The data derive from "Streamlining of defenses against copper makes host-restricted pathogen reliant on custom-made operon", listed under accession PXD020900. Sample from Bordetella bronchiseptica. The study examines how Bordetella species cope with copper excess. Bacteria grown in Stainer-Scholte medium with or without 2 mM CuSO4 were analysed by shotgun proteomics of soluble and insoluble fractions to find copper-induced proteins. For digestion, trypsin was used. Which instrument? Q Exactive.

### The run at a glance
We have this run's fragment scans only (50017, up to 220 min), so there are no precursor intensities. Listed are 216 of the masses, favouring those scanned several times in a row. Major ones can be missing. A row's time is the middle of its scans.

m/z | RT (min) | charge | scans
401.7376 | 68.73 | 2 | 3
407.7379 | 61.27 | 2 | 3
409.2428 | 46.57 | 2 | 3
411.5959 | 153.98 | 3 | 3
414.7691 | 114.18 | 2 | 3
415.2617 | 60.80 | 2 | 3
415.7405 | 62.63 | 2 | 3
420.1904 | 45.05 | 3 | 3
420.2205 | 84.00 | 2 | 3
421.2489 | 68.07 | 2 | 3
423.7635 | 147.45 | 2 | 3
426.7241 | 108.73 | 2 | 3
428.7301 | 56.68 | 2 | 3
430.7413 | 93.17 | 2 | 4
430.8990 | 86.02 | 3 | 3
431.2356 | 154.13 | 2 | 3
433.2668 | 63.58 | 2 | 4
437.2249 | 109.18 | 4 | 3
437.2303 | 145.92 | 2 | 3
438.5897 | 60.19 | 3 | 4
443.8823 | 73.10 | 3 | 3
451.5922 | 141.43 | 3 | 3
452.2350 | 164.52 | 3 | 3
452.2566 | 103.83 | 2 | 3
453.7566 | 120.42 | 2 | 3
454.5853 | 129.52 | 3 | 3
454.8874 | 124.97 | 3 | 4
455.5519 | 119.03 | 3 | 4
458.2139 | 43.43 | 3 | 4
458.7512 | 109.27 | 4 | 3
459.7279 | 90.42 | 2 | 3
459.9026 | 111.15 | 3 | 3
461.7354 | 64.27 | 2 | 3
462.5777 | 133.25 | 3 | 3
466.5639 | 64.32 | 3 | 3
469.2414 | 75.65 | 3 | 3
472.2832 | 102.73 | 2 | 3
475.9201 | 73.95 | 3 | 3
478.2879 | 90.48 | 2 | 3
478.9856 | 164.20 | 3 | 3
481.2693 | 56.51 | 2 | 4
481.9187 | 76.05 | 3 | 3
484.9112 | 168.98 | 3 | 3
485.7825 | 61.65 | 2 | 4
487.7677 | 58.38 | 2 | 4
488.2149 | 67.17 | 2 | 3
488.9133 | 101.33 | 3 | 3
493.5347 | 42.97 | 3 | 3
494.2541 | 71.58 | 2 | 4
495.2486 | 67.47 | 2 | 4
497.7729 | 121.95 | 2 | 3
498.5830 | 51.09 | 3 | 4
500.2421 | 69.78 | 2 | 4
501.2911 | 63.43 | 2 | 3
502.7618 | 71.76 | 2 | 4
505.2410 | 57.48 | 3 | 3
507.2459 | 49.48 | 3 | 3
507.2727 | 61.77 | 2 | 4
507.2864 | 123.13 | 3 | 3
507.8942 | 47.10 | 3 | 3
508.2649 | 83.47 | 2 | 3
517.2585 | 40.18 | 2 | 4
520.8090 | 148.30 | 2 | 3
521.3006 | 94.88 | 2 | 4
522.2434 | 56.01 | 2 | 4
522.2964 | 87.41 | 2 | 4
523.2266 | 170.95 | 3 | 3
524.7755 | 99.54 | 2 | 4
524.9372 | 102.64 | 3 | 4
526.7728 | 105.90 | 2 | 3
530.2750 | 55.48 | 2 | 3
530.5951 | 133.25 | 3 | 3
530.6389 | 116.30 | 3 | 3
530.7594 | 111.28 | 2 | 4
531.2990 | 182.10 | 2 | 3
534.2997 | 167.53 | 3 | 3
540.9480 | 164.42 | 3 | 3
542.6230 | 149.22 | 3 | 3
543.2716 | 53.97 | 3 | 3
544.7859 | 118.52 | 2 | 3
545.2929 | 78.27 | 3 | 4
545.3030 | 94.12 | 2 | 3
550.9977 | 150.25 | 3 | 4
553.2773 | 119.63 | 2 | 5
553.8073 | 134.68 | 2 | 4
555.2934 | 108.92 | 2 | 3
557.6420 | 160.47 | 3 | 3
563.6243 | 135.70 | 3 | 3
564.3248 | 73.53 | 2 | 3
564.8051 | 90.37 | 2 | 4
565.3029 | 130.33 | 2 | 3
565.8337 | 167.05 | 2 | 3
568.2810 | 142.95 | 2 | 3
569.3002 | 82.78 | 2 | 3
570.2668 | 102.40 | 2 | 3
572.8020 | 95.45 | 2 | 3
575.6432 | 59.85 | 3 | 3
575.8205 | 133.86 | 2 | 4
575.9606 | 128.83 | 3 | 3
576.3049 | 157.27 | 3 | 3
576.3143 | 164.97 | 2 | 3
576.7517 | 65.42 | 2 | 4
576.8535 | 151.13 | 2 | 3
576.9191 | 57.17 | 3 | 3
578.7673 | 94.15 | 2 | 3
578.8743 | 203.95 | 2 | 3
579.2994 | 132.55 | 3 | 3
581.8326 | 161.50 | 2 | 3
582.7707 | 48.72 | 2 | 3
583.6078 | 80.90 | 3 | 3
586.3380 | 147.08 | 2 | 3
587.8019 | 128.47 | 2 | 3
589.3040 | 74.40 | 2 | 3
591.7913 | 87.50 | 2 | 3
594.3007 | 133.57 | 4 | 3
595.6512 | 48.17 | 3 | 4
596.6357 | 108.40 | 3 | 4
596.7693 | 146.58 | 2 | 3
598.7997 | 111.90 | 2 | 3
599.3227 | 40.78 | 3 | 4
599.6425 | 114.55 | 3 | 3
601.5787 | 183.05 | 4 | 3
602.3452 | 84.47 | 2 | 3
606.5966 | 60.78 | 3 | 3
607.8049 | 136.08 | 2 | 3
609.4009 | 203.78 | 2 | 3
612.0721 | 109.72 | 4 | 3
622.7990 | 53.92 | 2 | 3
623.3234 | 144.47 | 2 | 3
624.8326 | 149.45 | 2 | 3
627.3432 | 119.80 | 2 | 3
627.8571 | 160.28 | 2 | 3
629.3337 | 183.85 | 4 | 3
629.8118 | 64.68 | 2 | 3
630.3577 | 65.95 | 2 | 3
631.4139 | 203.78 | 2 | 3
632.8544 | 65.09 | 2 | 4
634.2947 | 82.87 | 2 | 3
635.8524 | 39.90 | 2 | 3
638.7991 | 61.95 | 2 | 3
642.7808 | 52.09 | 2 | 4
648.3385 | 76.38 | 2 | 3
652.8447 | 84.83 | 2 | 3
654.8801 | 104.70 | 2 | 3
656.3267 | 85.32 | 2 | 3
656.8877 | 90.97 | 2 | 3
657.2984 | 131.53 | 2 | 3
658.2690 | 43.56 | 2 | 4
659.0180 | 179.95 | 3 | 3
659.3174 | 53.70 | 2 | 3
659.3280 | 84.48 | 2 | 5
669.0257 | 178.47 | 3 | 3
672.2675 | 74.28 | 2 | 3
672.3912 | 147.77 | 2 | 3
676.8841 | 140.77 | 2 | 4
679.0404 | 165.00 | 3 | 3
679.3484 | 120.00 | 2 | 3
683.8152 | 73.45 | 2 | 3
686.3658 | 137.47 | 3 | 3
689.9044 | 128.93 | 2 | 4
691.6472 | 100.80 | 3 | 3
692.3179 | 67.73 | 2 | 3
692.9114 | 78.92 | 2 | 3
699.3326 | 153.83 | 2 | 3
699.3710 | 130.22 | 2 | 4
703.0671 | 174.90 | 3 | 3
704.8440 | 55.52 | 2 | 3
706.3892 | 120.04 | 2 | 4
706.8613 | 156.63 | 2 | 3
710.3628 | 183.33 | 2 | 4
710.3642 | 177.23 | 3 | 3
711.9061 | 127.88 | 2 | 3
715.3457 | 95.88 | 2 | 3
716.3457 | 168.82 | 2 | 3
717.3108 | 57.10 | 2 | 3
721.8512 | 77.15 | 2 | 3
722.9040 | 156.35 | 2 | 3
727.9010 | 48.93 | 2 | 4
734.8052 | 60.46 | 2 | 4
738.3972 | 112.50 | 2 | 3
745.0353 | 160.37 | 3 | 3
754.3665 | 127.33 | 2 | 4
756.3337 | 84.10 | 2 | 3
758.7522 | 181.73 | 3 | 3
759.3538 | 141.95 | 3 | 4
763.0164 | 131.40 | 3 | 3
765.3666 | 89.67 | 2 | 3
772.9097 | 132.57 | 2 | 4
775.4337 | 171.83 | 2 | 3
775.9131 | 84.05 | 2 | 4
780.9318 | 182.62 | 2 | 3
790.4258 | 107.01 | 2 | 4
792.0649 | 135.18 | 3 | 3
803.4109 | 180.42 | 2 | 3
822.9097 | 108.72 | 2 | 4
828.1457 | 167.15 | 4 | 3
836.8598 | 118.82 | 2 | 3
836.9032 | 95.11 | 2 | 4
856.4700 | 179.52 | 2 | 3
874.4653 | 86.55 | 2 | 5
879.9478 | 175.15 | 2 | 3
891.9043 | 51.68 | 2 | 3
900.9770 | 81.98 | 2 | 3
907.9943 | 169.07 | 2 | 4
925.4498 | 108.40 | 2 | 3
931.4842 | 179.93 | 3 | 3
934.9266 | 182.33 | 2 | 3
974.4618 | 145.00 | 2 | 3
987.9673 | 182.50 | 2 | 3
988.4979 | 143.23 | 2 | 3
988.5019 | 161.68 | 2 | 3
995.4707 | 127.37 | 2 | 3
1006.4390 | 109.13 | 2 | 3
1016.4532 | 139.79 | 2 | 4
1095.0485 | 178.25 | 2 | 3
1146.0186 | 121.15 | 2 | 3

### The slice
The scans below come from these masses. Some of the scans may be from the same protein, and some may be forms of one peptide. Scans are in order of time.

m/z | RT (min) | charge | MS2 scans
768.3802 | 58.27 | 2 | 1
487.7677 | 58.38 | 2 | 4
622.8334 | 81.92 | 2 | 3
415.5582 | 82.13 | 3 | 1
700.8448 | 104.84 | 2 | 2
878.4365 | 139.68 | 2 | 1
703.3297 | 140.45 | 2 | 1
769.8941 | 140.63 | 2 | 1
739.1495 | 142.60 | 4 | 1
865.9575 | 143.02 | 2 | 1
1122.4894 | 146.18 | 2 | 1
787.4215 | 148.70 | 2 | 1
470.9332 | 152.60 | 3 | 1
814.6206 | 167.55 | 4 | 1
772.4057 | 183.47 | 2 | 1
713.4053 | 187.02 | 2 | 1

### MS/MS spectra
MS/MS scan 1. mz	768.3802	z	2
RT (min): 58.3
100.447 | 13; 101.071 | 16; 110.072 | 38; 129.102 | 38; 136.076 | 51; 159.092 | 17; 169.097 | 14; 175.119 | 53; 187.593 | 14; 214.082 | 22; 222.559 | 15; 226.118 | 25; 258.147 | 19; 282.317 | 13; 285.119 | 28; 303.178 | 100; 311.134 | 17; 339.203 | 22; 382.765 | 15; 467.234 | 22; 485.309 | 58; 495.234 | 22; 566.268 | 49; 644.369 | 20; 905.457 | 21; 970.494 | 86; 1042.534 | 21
Possible peptides:
* GKDGHAPNDLLDQR (90%)
Source protein: Flagellar hook-associated protein 1 (flgK, A0ABR4REF5)
Ions assigned:
- y1, 175.119
- y2, 303.178
- y5, 644.369
- y8, 970.494
- b5, 495.234
- b6, 566.268
- b2-NH3, 169.097
- a5, 467.234
- Q immonium, 101.071
- H immonium, 110.072

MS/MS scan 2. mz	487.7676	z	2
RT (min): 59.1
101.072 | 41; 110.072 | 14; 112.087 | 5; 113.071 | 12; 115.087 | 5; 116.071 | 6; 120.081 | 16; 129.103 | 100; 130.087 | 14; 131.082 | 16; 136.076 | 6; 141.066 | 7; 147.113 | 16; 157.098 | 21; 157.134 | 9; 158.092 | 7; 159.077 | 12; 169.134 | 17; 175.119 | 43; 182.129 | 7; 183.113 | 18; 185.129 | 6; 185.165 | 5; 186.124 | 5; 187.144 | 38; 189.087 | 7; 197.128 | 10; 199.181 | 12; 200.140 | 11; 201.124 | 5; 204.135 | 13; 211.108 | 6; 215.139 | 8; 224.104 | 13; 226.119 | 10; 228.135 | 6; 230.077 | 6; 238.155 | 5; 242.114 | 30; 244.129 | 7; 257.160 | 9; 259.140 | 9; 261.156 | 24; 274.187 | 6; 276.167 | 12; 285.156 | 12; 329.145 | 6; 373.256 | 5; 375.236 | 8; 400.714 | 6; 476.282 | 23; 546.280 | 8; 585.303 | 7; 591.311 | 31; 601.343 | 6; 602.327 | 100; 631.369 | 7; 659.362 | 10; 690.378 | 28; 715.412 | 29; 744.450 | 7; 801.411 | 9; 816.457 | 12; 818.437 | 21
Possible peptides:
* GVQVDTVTR (99%)
Source protein: Flagellar hook-associated protein 1 (flgK, A0ABR4REF5)
Ions assigned:
- y1, 175.119
- y2, 276.167
- y3, 375.236
- y4, 476.282
- y5, 591.311
- y6, 690.378
- y7, 818.437
- b2, 157.098
- b3, 285.156
- y1-NH3, 158.092
- y2-NH3, 259.140
- y7-NH3, 801.411
- y7-H2O^2, 400.714
- a2, 129.103
- a3, 257.160
- Q immonium, 101.072
- R-NH3 immonium, 112.087

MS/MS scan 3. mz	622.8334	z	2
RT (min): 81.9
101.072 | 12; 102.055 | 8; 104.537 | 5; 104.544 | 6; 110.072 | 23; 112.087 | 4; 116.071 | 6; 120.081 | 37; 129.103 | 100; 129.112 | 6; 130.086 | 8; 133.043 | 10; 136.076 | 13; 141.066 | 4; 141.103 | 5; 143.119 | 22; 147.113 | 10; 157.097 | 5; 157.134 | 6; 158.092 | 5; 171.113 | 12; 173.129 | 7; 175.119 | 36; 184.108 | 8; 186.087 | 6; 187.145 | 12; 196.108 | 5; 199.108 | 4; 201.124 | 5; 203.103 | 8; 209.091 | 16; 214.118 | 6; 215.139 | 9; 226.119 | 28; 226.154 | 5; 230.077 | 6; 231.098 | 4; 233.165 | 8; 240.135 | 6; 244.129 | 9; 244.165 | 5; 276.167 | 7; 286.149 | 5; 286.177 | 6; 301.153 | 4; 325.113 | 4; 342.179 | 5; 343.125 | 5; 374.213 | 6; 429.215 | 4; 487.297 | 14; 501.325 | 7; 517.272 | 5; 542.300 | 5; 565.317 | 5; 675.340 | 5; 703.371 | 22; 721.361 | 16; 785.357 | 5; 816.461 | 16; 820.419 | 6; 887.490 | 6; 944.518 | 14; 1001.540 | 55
Possible peptides:
* DKGGALSELAQR (99%)
Source protein: 3-deoxy-D-manno-octulosonate 8-phosphate phosphatase, YrbI family (L490_4326, A0ABR4RLH5)
Ions assigned:
- y1, 175.119
- y3, 374.213
- y4, 487.297
- y6, 703.371
- y7, 816.461
- y8, 887.490
- y9, 944.518
- y10, 1001.540
- y11^2, 565.317
- b2, 244.129
- b3, 301.153
- b5, 429.215
- b6, 542.300
- y1-NH3, 158.092
- y2-NH3, 286.149
- b2-H2O, 226.119
- GGA internal, 186.087
- Q immonium, 101.072
- E immonium, 102.055
- R-NH3 immonium, 112.087
- R immonium, 129.112

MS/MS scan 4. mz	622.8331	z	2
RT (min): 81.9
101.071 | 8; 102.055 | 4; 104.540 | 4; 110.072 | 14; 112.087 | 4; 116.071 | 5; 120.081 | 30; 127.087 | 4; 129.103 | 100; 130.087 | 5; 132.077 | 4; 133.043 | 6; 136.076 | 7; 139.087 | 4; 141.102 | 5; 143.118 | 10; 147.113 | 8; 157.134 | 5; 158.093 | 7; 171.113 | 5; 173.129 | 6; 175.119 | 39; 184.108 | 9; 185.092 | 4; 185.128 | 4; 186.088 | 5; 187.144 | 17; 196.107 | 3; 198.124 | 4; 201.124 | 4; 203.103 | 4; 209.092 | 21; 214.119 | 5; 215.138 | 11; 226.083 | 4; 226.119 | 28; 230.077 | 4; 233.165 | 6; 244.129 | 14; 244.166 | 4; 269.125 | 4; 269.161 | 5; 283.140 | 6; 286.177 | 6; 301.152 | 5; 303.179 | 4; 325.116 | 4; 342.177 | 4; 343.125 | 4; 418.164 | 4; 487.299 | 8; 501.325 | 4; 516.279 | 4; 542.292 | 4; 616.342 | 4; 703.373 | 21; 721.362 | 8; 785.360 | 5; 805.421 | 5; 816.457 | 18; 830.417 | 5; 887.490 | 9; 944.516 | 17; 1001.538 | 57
The same precursor as scan 3 and at about the same time. Shared peaks include scan 3's b6, y1, y4, y6, y7, y8, y9 and y10.
Possible peptides:
* DKGGALSELAQR (99%)
Source protein: 3-deoxy-D-manno-octulosonate 8-phosphate phosphatase, YrbI family (L490_4326, A0ABR4RLH5)
Ions assigned:
- y1, 175.119
- y2, 303.179
- y4, 487.299
- y5, 616.342
- y6, 703.373
- y7, 816.457
- y8, 887.490
- y9, 944.516
- y10, 1001.538
- b2, 244.129
- b3, 301.152
- b6, 542.292
- y1-NH3, 158.093
- b2-H2O, 226.119
- b3-H2O, 283.140
- GGA internal, 186.088
- Q immonium, 101.071
- E immonium, 102.055
- R-NH3 immonium, 112.087

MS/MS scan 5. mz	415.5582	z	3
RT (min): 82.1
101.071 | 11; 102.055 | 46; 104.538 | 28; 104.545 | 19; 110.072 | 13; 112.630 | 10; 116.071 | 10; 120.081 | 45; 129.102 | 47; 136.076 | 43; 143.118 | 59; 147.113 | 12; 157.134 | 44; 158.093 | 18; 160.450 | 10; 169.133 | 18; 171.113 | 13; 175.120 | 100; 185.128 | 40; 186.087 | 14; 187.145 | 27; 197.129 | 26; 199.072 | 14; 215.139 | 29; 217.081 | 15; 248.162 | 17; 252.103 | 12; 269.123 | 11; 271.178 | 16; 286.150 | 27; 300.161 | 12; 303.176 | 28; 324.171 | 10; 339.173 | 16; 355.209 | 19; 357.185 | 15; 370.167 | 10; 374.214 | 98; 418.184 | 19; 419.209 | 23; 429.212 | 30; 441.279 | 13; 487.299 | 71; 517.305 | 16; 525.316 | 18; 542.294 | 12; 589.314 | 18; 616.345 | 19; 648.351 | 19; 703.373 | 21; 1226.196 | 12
The same neutral mass as scan 3, at another charge and at about the same time. Recurring here: scan 3's b5, b6, y1, y3, y4 and y6.
Possible peptides:
* DKGGALSELAQR (98%)
Source protein: 3-deoxy-D-manno-octulosonate 8-phosphate phosphatase, YrbI family (L490_4326, A0ABR4RLH5)
Ions assigned:
- y1, 175.120
- y2, 303.176
- y3, 374.214
- y4, 487.299
- y5, 616.345
- y6, 703.373
- b5, 429.212
- b6, 542.294
- y1-NH3, 158.093
- y2-NH3, 286.150
- y3-NH3, 357.185
- y5-NH3^2, 300.161
- GGA internal, 186.087
- Q immonium, 101.071
- E immonium, 102.055

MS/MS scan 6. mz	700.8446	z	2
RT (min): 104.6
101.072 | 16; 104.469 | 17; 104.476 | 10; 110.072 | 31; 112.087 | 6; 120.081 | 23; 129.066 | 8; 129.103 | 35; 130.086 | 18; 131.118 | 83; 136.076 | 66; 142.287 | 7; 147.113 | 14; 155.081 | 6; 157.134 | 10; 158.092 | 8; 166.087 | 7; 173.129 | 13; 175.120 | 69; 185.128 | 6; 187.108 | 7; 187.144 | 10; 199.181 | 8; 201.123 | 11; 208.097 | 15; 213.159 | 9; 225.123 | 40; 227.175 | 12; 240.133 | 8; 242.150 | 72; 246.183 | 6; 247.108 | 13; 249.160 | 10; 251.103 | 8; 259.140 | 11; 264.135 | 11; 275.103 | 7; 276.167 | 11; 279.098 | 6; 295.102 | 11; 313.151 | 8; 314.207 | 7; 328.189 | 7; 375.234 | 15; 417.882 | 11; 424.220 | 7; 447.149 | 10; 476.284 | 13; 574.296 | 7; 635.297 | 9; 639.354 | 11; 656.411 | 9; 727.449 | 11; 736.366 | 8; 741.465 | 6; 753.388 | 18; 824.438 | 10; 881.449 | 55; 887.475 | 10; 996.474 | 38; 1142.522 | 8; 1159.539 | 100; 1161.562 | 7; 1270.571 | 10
Possible peptides:
* IQYDGANYTVTR (99%)
Source protein: Flagellar hook-associated protein 1 (flgK, A0ABR4REF5)
Ions assigned:
- y1, 175.120
- y2, 276.167
- y3, 375.234
- y4, 476.284
- y5, 639.354
- y6, 753.388
- y7, 824.438
- y8, 881.449
- y9, 996.474
- y10, 1159.539
- b2, 242.150
- y1-NH3, 158.092
- y2-NH3, 259.140
- y6-NH3, 736.366
- y10-NH3, 1142.522
- y11-NH3, 1270.571
- y11-H2O^2, 635.297
- b2-NH3, 225.123
- GA internal, 129.066
- TV-CO internal, 173.129
- TV internal, 201.123
- YD-CO internal, 251.103
- YD internal, 279.098
- Q immonium, 101.072
- R-NH3 immonium, 112.087
- Y immonium, 136.076

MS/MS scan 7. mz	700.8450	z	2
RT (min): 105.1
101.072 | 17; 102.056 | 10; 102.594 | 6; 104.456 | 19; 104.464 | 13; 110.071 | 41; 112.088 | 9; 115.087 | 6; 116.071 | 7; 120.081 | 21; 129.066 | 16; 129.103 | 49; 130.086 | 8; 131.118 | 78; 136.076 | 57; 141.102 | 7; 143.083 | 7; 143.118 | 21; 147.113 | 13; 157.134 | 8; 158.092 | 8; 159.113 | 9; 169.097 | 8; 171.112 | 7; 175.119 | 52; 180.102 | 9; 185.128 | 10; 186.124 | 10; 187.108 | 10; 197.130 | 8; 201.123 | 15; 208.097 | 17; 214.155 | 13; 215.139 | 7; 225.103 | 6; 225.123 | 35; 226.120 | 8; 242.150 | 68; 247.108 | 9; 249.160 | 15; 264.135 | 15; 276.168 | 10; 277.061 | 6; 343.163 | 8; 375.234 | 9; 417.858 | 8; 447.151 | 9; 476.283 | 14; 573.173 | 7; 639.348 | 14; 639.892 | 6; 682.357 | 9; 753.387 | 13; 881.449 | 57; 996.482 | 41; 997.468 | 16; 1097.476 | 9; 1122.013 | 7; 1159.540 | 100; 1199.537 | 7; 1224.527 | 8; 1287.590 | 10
The same precursor as scan 6. Shared peaks include scan 6's y2, y3, y4, y5, y6, y8, y9 and y10.
Possible peptides:
* IQYDGANYTVTR (99%)
Source protein: Flagellar hook-associated protein 1 (flgK, A0ABR4REF5)
Ions assigned:
- y1, 175.119
- y2, 276.168
- y3, 375.234
- y4, 476.283
- y5, 639.348
- y6, 753.387
- y8, 881.449
- y9, 996.482
- y10, 1159.540
- y11, 1287.590
- b2, 242.150
- y1-NH3, 158.092
- b2-NH3, 225.123
- a2, 214.155
- GA internal, 129.066
- TV internal, 201.123
- Q immonium, 101.072
- R-NH3 immonium, 112.088
- Y immonium, 136.076

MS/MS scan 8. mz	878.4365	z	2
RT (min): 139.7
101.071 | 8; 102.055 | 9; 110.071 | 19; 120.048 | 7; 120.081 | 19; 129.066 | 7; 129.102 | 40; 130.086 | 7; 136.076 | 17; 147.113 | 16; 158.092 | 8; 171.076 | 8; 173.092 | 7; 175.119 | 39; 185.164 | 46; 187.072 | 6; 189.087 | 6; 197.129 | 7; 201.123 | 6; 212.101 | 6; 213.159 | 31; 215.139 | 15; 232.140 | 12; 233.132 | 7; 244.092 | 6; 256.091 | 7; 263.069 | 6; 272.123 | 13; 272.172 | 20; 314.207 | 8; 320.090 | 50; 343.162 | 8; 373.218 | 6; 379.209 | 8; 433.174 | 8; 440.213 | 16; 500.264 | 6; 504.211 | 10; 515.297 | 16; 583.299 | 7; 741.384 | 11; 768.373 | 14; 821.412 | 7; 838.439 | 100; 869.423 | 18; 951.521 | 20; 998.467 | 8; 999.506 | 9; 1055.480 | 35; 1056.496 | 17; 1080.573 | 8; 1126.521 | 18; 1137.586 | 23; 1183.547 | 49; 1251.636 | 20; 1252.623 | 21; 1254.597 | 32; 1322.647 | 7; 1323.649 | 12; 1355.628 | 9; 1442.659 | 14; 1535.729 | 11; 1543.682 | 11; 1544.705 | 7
Possible peptides:
* VITSTAGAGETGQGFFGR (99%)
Source protein: Flagellar hook-associated protein 1 (flgK, A0ABR4REF5)
Ions assigned:
- y1, 175.119
- y2, 232.140
- y3, 379.209
- y5, 583.299
- y7, 768.373
- y8, 869.423
- y9, 998.467
- y10, 1055.480
- y11, 1126.521
- y12, 1183.547
- y13, 1254.597
- y14, 1355.628
- y15, 1442.659
- b2, 213.159
- b3, 314.207
- y1-NH3, 158.092
- a2, 185.164
- Q immonium, 101.071
- E immonium, 102.055
- F immonium, 120.081
Probably mixed in: GDM[Oxidation]LANGELPPEAATPR (2+), giving y2 272.172, b3 320.090, y3 373.218, b4 433.174, b5 504.211, y7 741.384, y8 838.439, y9 951.521, y10 1080.573, y11 1137.586, y12 1251.636

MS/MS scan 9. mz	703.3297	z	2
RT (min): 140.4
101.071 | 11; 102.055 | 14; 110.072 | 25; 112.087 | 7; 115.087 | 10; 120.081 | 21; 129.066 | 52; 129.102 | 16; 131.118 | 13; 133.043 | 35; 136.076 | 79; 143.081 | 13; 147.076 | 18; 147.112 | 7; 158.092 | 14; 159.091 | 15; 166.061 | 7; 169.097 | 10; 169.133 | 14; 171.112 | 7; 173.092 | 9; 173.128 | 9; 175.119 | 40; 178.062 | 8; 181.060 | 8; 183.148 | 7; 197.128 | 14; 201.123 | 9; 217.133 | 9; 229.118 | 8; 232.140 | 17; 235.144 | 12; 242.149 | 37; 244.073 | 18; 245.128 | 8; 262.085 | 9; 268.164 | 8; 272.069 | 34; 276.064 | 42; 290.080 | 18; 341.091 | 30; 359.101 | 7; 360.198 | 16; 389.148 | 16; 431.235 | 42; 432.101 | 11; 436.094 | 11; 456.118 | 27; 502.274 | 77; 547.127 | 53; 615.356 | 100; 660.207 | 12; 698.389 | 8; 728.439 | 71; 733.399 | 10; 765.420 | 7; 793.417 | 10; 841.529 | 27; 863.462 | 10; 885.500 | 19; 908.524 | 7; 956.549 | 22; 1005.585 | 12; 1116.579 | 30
Possible peptides:
* EC[Carbamidomethyl]C[Carbamidomethyl]DLLLAAQGR (99%)
Source protein: 3-deoxy-D-manno-octulosonate 8-phosphate phosphatase, YrbI family (L490_4326, A0ABR4RLH5)
Ions assigned:
- y1, 175.119
- y2, 232.140
- y3, 360.198
- y4, 431.235
- y5, 502.274
- y6, 615.356
- y7, 728.439
- y8, 841.529
- y9, 956.549
- y10, 1116.579
- b2, 290.080
- y1-NH3, 158.092
- b2-H2O, 272.069
- b3-H2O, 432.101
- b4-H2O, 547.127
- b5-H2O, 660.207
- a1, 102.055
- a2, 262.085
- AA-CO internal, 115.087
- AA internal, 143.081
- DL-CO internal, 201.123
- DL internal, 229.118
- C[Carbamidomethyl]D internal, 276.064
- C[Carbamidomethyl]DL internal, 389.148
- C[Carbamidomethyl]C[Carbamidomethyl]D internal, 436.094
- Q immonium, 101.071
- R-NH3 immonium, 112.087
- C(cam) immonium, 133.043

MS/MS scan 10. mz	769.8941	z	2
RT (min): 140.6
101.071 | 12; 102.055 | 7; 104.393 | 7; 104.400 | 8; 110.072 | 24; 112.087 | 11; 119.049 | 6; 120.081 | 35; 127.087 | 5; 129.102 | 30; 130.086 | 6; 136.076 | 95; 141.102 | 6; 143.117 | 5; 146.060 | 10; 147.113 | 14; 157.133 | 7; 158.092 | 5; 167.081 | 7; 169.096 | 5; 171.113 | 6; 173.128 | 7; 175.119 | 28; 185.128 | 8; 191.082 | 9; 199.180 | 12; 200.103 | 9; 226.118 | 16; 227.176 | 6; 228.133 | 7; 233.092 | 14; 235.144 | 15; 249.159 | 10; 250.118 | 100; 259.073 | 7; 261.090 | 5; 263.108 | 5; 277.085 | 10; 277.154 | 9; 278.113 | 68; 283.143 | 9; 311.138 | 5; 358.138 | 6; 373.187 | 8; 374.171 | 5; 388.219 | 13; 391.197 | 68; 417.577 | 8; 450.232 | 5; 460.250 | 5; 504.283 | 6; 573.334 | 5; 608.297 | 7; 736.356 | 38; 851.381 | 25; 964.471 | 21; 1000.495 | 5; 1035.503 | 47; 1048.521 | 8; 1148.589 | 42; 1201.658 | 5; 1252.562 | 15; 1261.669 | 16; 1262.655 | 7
Possible peptides: no peptide assigned

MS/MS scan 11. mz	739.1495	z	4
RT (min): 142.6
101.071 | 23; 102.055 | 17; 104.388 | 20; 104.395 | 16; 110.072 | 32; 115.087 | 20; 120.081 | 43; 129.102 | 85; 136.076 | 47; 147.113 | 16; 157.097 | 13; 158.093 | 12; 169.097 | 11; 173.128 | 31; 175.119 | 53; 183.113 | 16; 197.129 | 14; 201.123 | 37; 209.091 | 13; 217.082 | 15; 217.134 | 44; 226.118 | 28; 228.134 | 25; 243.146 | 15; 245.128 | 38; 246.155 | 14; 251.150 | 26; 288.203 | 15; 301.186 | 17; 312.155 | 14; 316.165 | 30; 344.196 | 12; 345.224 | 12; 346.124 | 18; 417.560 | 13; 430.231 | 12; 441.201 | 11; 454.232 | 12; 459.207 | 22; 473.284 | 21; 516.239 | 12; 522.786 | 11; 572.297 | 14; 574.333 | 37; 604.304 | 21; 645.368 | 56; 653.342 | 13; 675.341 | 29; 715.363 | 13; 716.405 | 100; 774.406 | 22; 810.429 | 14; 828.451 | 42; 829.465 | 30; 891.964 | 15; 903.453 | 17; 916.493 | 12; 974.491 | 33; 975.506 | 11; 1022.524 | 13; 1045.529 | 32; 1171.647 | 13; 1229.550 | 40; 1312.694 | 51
Possible peptides:
* LSEELKQPFVVENKPGANGSIAATQVAR (90%)
Source protein: Tripartite tricarboxylate transporter family receptor (L490_0610, A0ABR4RM01)
Ions assigned:
- y1, 175.119
- y2, 246.155
- y3, 345.224
- y4, 473.284
- y5, 574.333
- y6, 645.368
- y7, 716.405
- y14, 1312.694
- y18^2, 891.964
- b2, 201.123
- b4, 459.207
- b5, 572.297
- b7, 828.451
- b10, 1171.647
- y1-NH3, 158.093
- b2-H2O, 183.113
- b3-H2O, 312.155
- b4-H2O, 441.201
- b7-H2O, 810.429
- a2, 173.128
- PGA internal, 226.118
- PFV internal, 344.196
- SEE internal, 346.124
- Q immonium, 101.071
- E immonium, 102.055
- F immonium, 120.081

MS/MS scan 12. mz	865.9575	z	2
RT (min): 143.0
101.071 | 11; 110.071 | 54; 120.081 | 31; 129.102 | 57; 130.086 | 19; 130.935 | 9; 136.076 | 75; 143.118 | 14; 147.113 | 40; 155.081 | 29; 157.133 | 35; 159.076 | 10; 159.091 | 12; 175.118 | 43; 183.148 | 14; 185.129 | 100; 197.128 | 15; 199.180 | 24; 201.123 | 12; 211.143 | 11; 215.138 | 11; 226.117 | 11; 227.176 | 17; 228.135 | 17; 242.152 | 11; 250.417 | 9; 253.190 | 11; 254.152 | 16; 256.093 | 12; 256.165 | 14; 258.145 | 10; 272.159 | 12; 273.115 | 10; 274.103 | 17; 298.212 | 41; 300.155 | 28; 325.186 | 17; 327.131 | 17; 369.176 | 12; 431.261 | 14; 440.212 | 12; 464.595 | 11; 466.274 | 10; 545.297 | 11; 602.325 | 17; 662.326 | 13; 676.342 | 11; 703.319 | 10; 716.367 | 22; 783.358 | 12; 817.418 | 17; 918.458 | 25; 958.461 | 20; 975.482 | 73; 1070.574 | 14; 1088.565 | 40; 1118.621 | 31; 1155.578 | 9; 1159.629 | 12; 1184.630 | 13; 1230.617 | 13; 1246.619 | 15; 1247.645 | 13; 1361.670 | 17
Possible peptides:
* LALADSALGTTNGNNGLK picked at isotope +1 (99%)
Source protein: Flagellar hook-associated protein 1 (flgK, A0ABR4REF5)
Ions assigned:
- y1, 147.113
- y4, 431.261
- y5, 545.297
- y6, 602.325
- y7, 716.367
- y8, 817.418
- y9, 918.458
- y10, 975.482
- y11, 1088.565
- y13, 1246.619
- y14, 1361.670
- b2, 185.129
- b3, 298.212
- y1-H2O, 129.102
- y1-NH3, 130.086
- y10-NH3, 958.461
- y11-H2O, 1070.574
- b5-H2O, 466.274
- a2, 157.133
- ALG internal, 242.152
- SAL-H2O internal, 254.152
- ADS-H2O internal, 256.093
- ALA internal, 256.165
- SAL internal, 272.159
- ADS internal, 274.103
- LAD internal, 300.155

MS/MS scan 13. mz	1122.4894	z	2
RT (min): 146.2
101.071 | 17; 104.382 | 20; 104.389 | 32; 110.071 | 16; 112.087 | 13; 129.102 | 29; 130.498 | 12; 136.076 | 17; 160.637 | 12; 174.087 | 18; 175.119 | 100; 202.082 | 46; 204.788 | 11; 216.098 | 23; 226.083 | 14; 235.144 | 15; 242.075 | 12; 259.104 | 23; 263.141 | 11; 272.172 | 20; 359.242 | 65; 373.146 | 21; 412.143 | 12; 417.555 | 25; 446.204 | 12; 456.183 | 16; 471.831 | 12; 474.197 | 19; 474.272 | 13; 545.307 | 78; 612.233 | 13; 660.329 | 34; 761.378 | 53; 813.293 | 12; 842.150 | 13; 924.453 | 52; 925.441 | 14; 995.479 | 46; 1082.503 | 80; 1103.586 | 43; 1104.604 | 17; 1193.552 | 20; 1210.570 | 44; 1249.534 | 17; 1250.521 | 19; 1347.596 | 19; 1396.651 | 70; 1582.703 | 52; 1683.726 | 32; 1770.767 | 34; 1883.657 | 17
Possible peptides:
* NSGNTSTGEWQSAYTDADAIR (99%)
Source protein: Flagellar hook-associated protein 1 (flgK, A0ABR4REF5)
Ions assigned:
- y1, 175.119
- y3, 359.242
- y4, 474.272
- y5, 545.307
- y6, 660.329
- y7, 761.378
- y8, 924.453
- y9, 995.479
- y10, 1082.503
- y11, 1210.570
- y12, 1396.651
- y14, 1582.703
- y16, 1770.767
- b2, 202.082
- b3, 259.104
- b4, 373.146
- b5, 474.197
- y11-NH3, 1193.552
- b3-NH3, 242.075
- b5-H2O, 456.183
- a2, 174.087
- NT internal, 216.098
- Q immonium, 101.071
- R-NH3 immonium, 112.087
- Y immonium, 136.076

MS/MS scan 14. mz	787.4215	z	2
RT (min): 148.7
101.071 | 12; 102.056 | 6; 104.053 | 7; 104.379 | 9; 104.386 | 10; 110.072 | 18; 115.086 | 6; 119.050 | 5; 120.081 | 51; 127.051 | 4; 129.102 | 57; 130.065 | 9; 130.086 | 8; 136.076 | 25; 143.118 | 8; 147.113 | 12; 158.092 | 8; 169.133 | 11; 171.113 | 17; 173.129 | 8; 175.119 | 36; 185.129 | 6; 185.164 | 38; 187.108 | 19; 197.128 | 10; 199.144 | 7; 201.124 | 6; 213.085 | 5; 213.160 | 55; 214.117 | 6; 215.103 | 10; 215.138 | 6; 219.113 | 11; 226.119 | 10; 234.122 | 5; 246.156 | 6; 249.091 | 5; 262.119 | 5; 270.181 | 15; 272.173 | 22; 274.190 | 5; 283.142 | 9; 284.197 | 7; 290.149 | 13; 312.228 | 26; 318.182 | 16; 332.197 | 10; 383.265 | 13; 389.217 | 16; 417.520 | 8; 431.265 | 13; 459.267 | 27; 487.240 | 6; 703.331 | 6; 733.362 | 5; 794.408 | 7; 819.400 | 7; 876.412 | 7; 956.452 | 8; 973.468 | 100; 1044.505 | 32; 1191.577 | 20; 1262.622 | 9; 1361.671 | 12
Possible peptides:
* IVVAFAPGSGTDNVAR (99%)
Source protein: Tripartite tricarboxylate transporter family receptor (L490_0610, A0ABR4RM01)
Ions assigned:
- y1, 175.119
- y2, 246.156
- y4, 459.267
- y8, 819.400
- y9, 876.412
- y10, 973.468
- y10^2, 487.240
- y11, 1044.505
- y12, 1191.577
- y13, 1262.622
- y14, 1361.671
- b2, 213.160
- b3, 312.228
- b4, 383.265
- y1-NH3, 158.092
- y10-NH3, 956.452
- a2, 185.164
- VA-CO internal, 143.118
- VA internal, 171.113
- VV internal, 199.144
- NV internal, 214.117
- AF internal, 219.113
- APG internal, 226.119
- VVA internal, 270.181
- AFA internal, 290.149
- VAF internal, 318.182
- VAFA internal, 389.217
- F immonium, 120.081

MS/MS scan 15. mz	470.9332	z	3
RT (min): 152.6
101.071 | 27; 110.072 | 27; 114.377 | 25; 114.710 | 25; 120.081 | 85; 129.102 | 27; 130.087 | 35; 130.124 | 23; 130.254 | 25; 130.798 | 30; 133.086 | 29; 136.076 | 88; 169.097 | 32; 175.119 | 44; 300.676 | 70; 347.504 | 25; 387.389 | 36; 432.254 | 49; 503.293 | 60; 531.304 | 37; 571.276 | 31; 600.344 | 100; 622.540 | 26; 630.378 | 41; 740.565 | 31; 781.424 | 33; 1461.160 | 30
Possible peptides:
* ADRVEPLVAWVR (90%)
Source protein: FAD dependent oxidoreductase (L490_2588, A0ABR4RE95)
Ions assigned:
- y1, 175.119
- y4, 531.304
- y5, 630.378
- b5, 571.276
- b7, 781.424

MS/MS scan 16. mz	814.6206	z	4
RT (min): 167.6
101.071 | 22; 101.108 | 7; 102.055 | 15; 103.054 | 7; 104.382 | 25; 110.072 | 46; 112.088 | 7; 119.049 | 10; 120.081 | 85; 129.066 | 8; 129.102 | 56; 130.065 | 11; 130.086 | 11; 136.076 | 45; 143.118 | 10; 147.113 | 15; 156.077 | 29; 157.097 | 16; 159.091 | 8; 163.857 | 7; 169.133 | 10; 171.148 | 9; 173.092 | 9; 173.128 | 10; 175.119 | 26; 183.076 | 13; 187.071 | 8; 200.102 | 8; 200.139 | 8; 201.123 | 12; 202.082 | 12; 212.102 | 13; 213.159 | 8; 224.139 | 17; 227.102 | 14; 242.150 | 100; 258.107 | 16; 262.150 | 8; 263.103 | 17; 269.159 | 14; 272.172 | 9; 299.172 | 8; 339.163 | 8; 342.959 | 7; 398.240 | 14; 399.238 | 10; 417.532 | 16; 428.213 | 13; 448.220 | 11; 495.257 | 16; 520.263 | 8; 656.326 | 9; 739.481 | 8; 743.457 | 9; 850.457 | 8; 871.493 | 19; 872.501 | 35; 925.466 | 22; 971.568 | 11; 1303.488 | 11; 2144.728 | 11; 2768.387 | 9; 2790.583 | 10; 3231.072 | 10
Possible peptides: unidentified

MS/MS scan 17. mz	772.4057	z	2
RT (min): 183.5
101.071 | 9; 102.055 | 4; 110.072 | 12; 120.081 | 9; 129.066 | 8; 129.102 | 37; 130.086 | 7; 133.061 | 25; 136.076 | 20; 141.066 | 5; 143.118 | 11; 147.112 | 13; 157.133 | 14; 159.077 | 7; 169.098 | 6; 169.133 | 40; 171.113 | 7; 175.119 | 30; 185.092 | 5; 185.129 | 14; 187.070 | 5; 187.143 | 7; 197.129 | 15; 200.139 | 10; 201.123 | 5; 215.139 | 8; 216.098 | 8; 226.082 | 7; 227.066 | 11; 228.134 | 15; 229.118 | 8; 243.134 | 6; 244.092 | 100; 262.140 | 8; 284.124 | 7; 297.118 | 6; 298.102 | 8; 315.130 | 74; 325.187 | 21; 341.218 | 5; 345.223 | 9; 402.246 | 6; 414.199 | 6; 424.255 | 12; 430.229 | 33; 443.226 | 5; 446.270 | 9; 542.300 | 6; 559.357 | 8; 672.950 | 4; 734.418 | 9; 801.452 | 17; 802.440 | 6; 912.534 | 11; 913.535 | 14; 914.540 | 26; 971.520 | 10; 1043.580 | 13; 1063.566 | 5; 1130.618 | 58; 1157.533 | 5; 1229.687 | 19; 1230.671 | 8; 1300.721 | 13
Possible peptides:
* DQAVSELNQLTGIR (99%)
Source protein: Flagellar hook-associated protein 1 (flgK, A0ABR4REF5)
Ions assigned:
- y1, 175.119
- y3, 345.223
- y4, 446.270
- y5, 559.357
- y7, 801.452
- y8, 914.540
- y9, 1043.580
- y10, 1130.618
- y11, 1229.687
- y12, 1300.721
- b2, 244.092
- b3, 315.130
- b4, 414.199
- b2-H2O, 226.082
- b2-NH3, 227.066
- b3-H2O, 297.118
- b3-NH3, 298.102
- a2, 216.098
- TG-H2O internal, 141.066
- AV-CO internal, 143.118
- TG internal, 159.077
- AV internal, 171.113
- LT-CO internal, 187.143
- LT-H2O internal, 197.129
- LN-CO internal, 200.139
- LT internal, 215.139
- LN internal, 228.134
- EL internal, 243.134
- Q immonium, 101.071
- E immonium, 102.055

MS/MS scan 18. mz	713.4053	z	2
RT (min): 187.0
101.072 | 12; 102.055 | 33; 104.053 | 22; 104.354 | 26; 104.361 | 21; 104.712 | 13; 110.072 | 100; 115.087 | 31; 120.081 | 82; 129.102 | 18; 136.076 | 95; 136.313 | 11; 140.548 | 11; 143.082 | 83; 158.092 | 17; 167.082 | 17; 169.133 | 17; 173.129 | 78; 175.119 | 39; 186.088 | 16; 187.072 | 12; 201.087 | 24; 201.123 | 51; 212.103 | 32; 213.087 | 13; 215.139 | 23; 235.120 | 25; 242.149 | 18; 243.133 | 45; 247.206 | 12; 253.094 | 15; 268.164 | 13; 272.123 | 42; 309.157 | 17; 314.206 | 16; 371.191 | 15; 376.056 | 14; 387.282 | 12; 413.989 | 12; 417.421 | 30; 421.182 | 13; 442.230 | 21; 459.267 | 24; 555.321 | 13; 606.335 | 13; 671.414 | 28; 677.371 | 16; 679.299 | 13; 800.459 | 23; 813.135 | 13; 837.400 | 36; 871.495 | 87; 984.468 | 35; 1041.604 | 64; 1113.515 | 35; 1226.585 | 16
Possible peptides:
* AAELGIAEVLQGVR (99%)
Source protein: 3-deoxy-D-manno-octulosonate 8-phosphate phosphatase, YrbI family (L490_4326, A0ABR4RLH5)
Ions assigned:
- y1, 175.119
- y4, 459.267
- y6, 671.414
- y7, 800.459
- y8, 871.495
- y10, 1041.604
- b2, 143.082
- b3, 272.123
- b5, 442.230
- b6, 555.321
- y1-NH3, 158.092
- a2, 115.087
- GIA internal, 242.149
- AELG internal, 371.191
- Q immonium, 101.072
- E immonium, 102.055

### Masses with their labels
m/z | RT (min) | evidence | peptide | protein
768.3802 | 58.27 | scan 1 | GKDGHAPNDLLDQR | flgK
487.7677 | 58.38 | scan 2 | GVQVDTVTR | flgK
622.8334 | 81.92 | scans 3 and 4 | DKGGALSELAQR | 3-deoxy-D-manno-octulosonate 8-phosphate phosphatase, YrbI family (A0ABR4RLH5)
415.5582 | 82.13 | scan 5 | DKGGALSELAQR | 3-deoxy-D-manno-octulosonate 8-phosphate phosphatase, YrbI family (A0ABR4RLH5)
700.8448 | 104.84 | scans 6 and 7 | IQYDGANYTVTR | flgK
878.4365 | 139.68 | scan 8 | VITSTAGAGETGQGFFGR | flgK
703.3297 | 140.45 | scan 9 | EC[Carbamidomethyl]C[Carbamidomethyl]DLLLAAQGR | 3-deoxy-D-manno-octulosonate 8-phosphate phosphatase, YrbI family (A0ABR4RLH5)
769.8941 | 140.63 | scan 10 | unlabelled | -
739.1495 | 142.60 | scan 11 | LSEELKQPFVVENKPGANGSIAATQVAR | Tripartite tricarboxylate transporter family receptor (A0ABR4RM01)
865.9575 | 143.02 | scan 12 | LALADSALGTTNGNNGLK picked at isotope +1 | flgK
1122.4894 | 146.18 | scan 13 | NSGNTSTGEWQSAYTDADAIR | flgK
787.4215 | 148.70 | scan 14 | IVVAFAPGSGTDNVAR | Tripartite tricarboxylate transporter family receptor (A0ABR4RM01)
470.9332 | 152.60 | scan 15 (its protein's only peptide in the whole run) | ADRVEPLVAWVR | FAD dependent oxidoreductase (A0ABR4RE95) (rests on one peptide)
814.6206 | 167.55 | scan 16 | unlabelled | -
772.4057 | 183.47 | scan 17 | DQAVSELNQLTGIR | flgK
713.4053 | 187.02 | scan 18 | AAELGIAEVLQGVR | 3-deoxy-D-manno-octulosonate 8-phosphate phosphatase, YrbI family (A0ABR4RLH5)

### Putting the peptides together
- Scans 1, 2, 6, 7, 8, 12, 13 and 17: 7 peptides of Flagellar hook-associated protein 1 (flgK, A0ABR4REF5). These scans cover residues 38-64, 187-214, 339-359, 365-376 and 435-452 of its 548 residues.
- Scans 3, 4, 5, 9 and 18: 3 peptides of 3-deoxy-D-manno-octulosonate 8-phosphate phosphatase, YrbI family (L490_4326, A0ABR4RLH5). These scans cover residues 93-118 and 174-185 of its 202 residues.
- Scans 11 and 14: 2 peptides of Tripartite tricarboxylate transporter family receptor (L490_0610, A0ABR4RM01). These scans cover residues 32-47 and 53-80 of its 321 residues.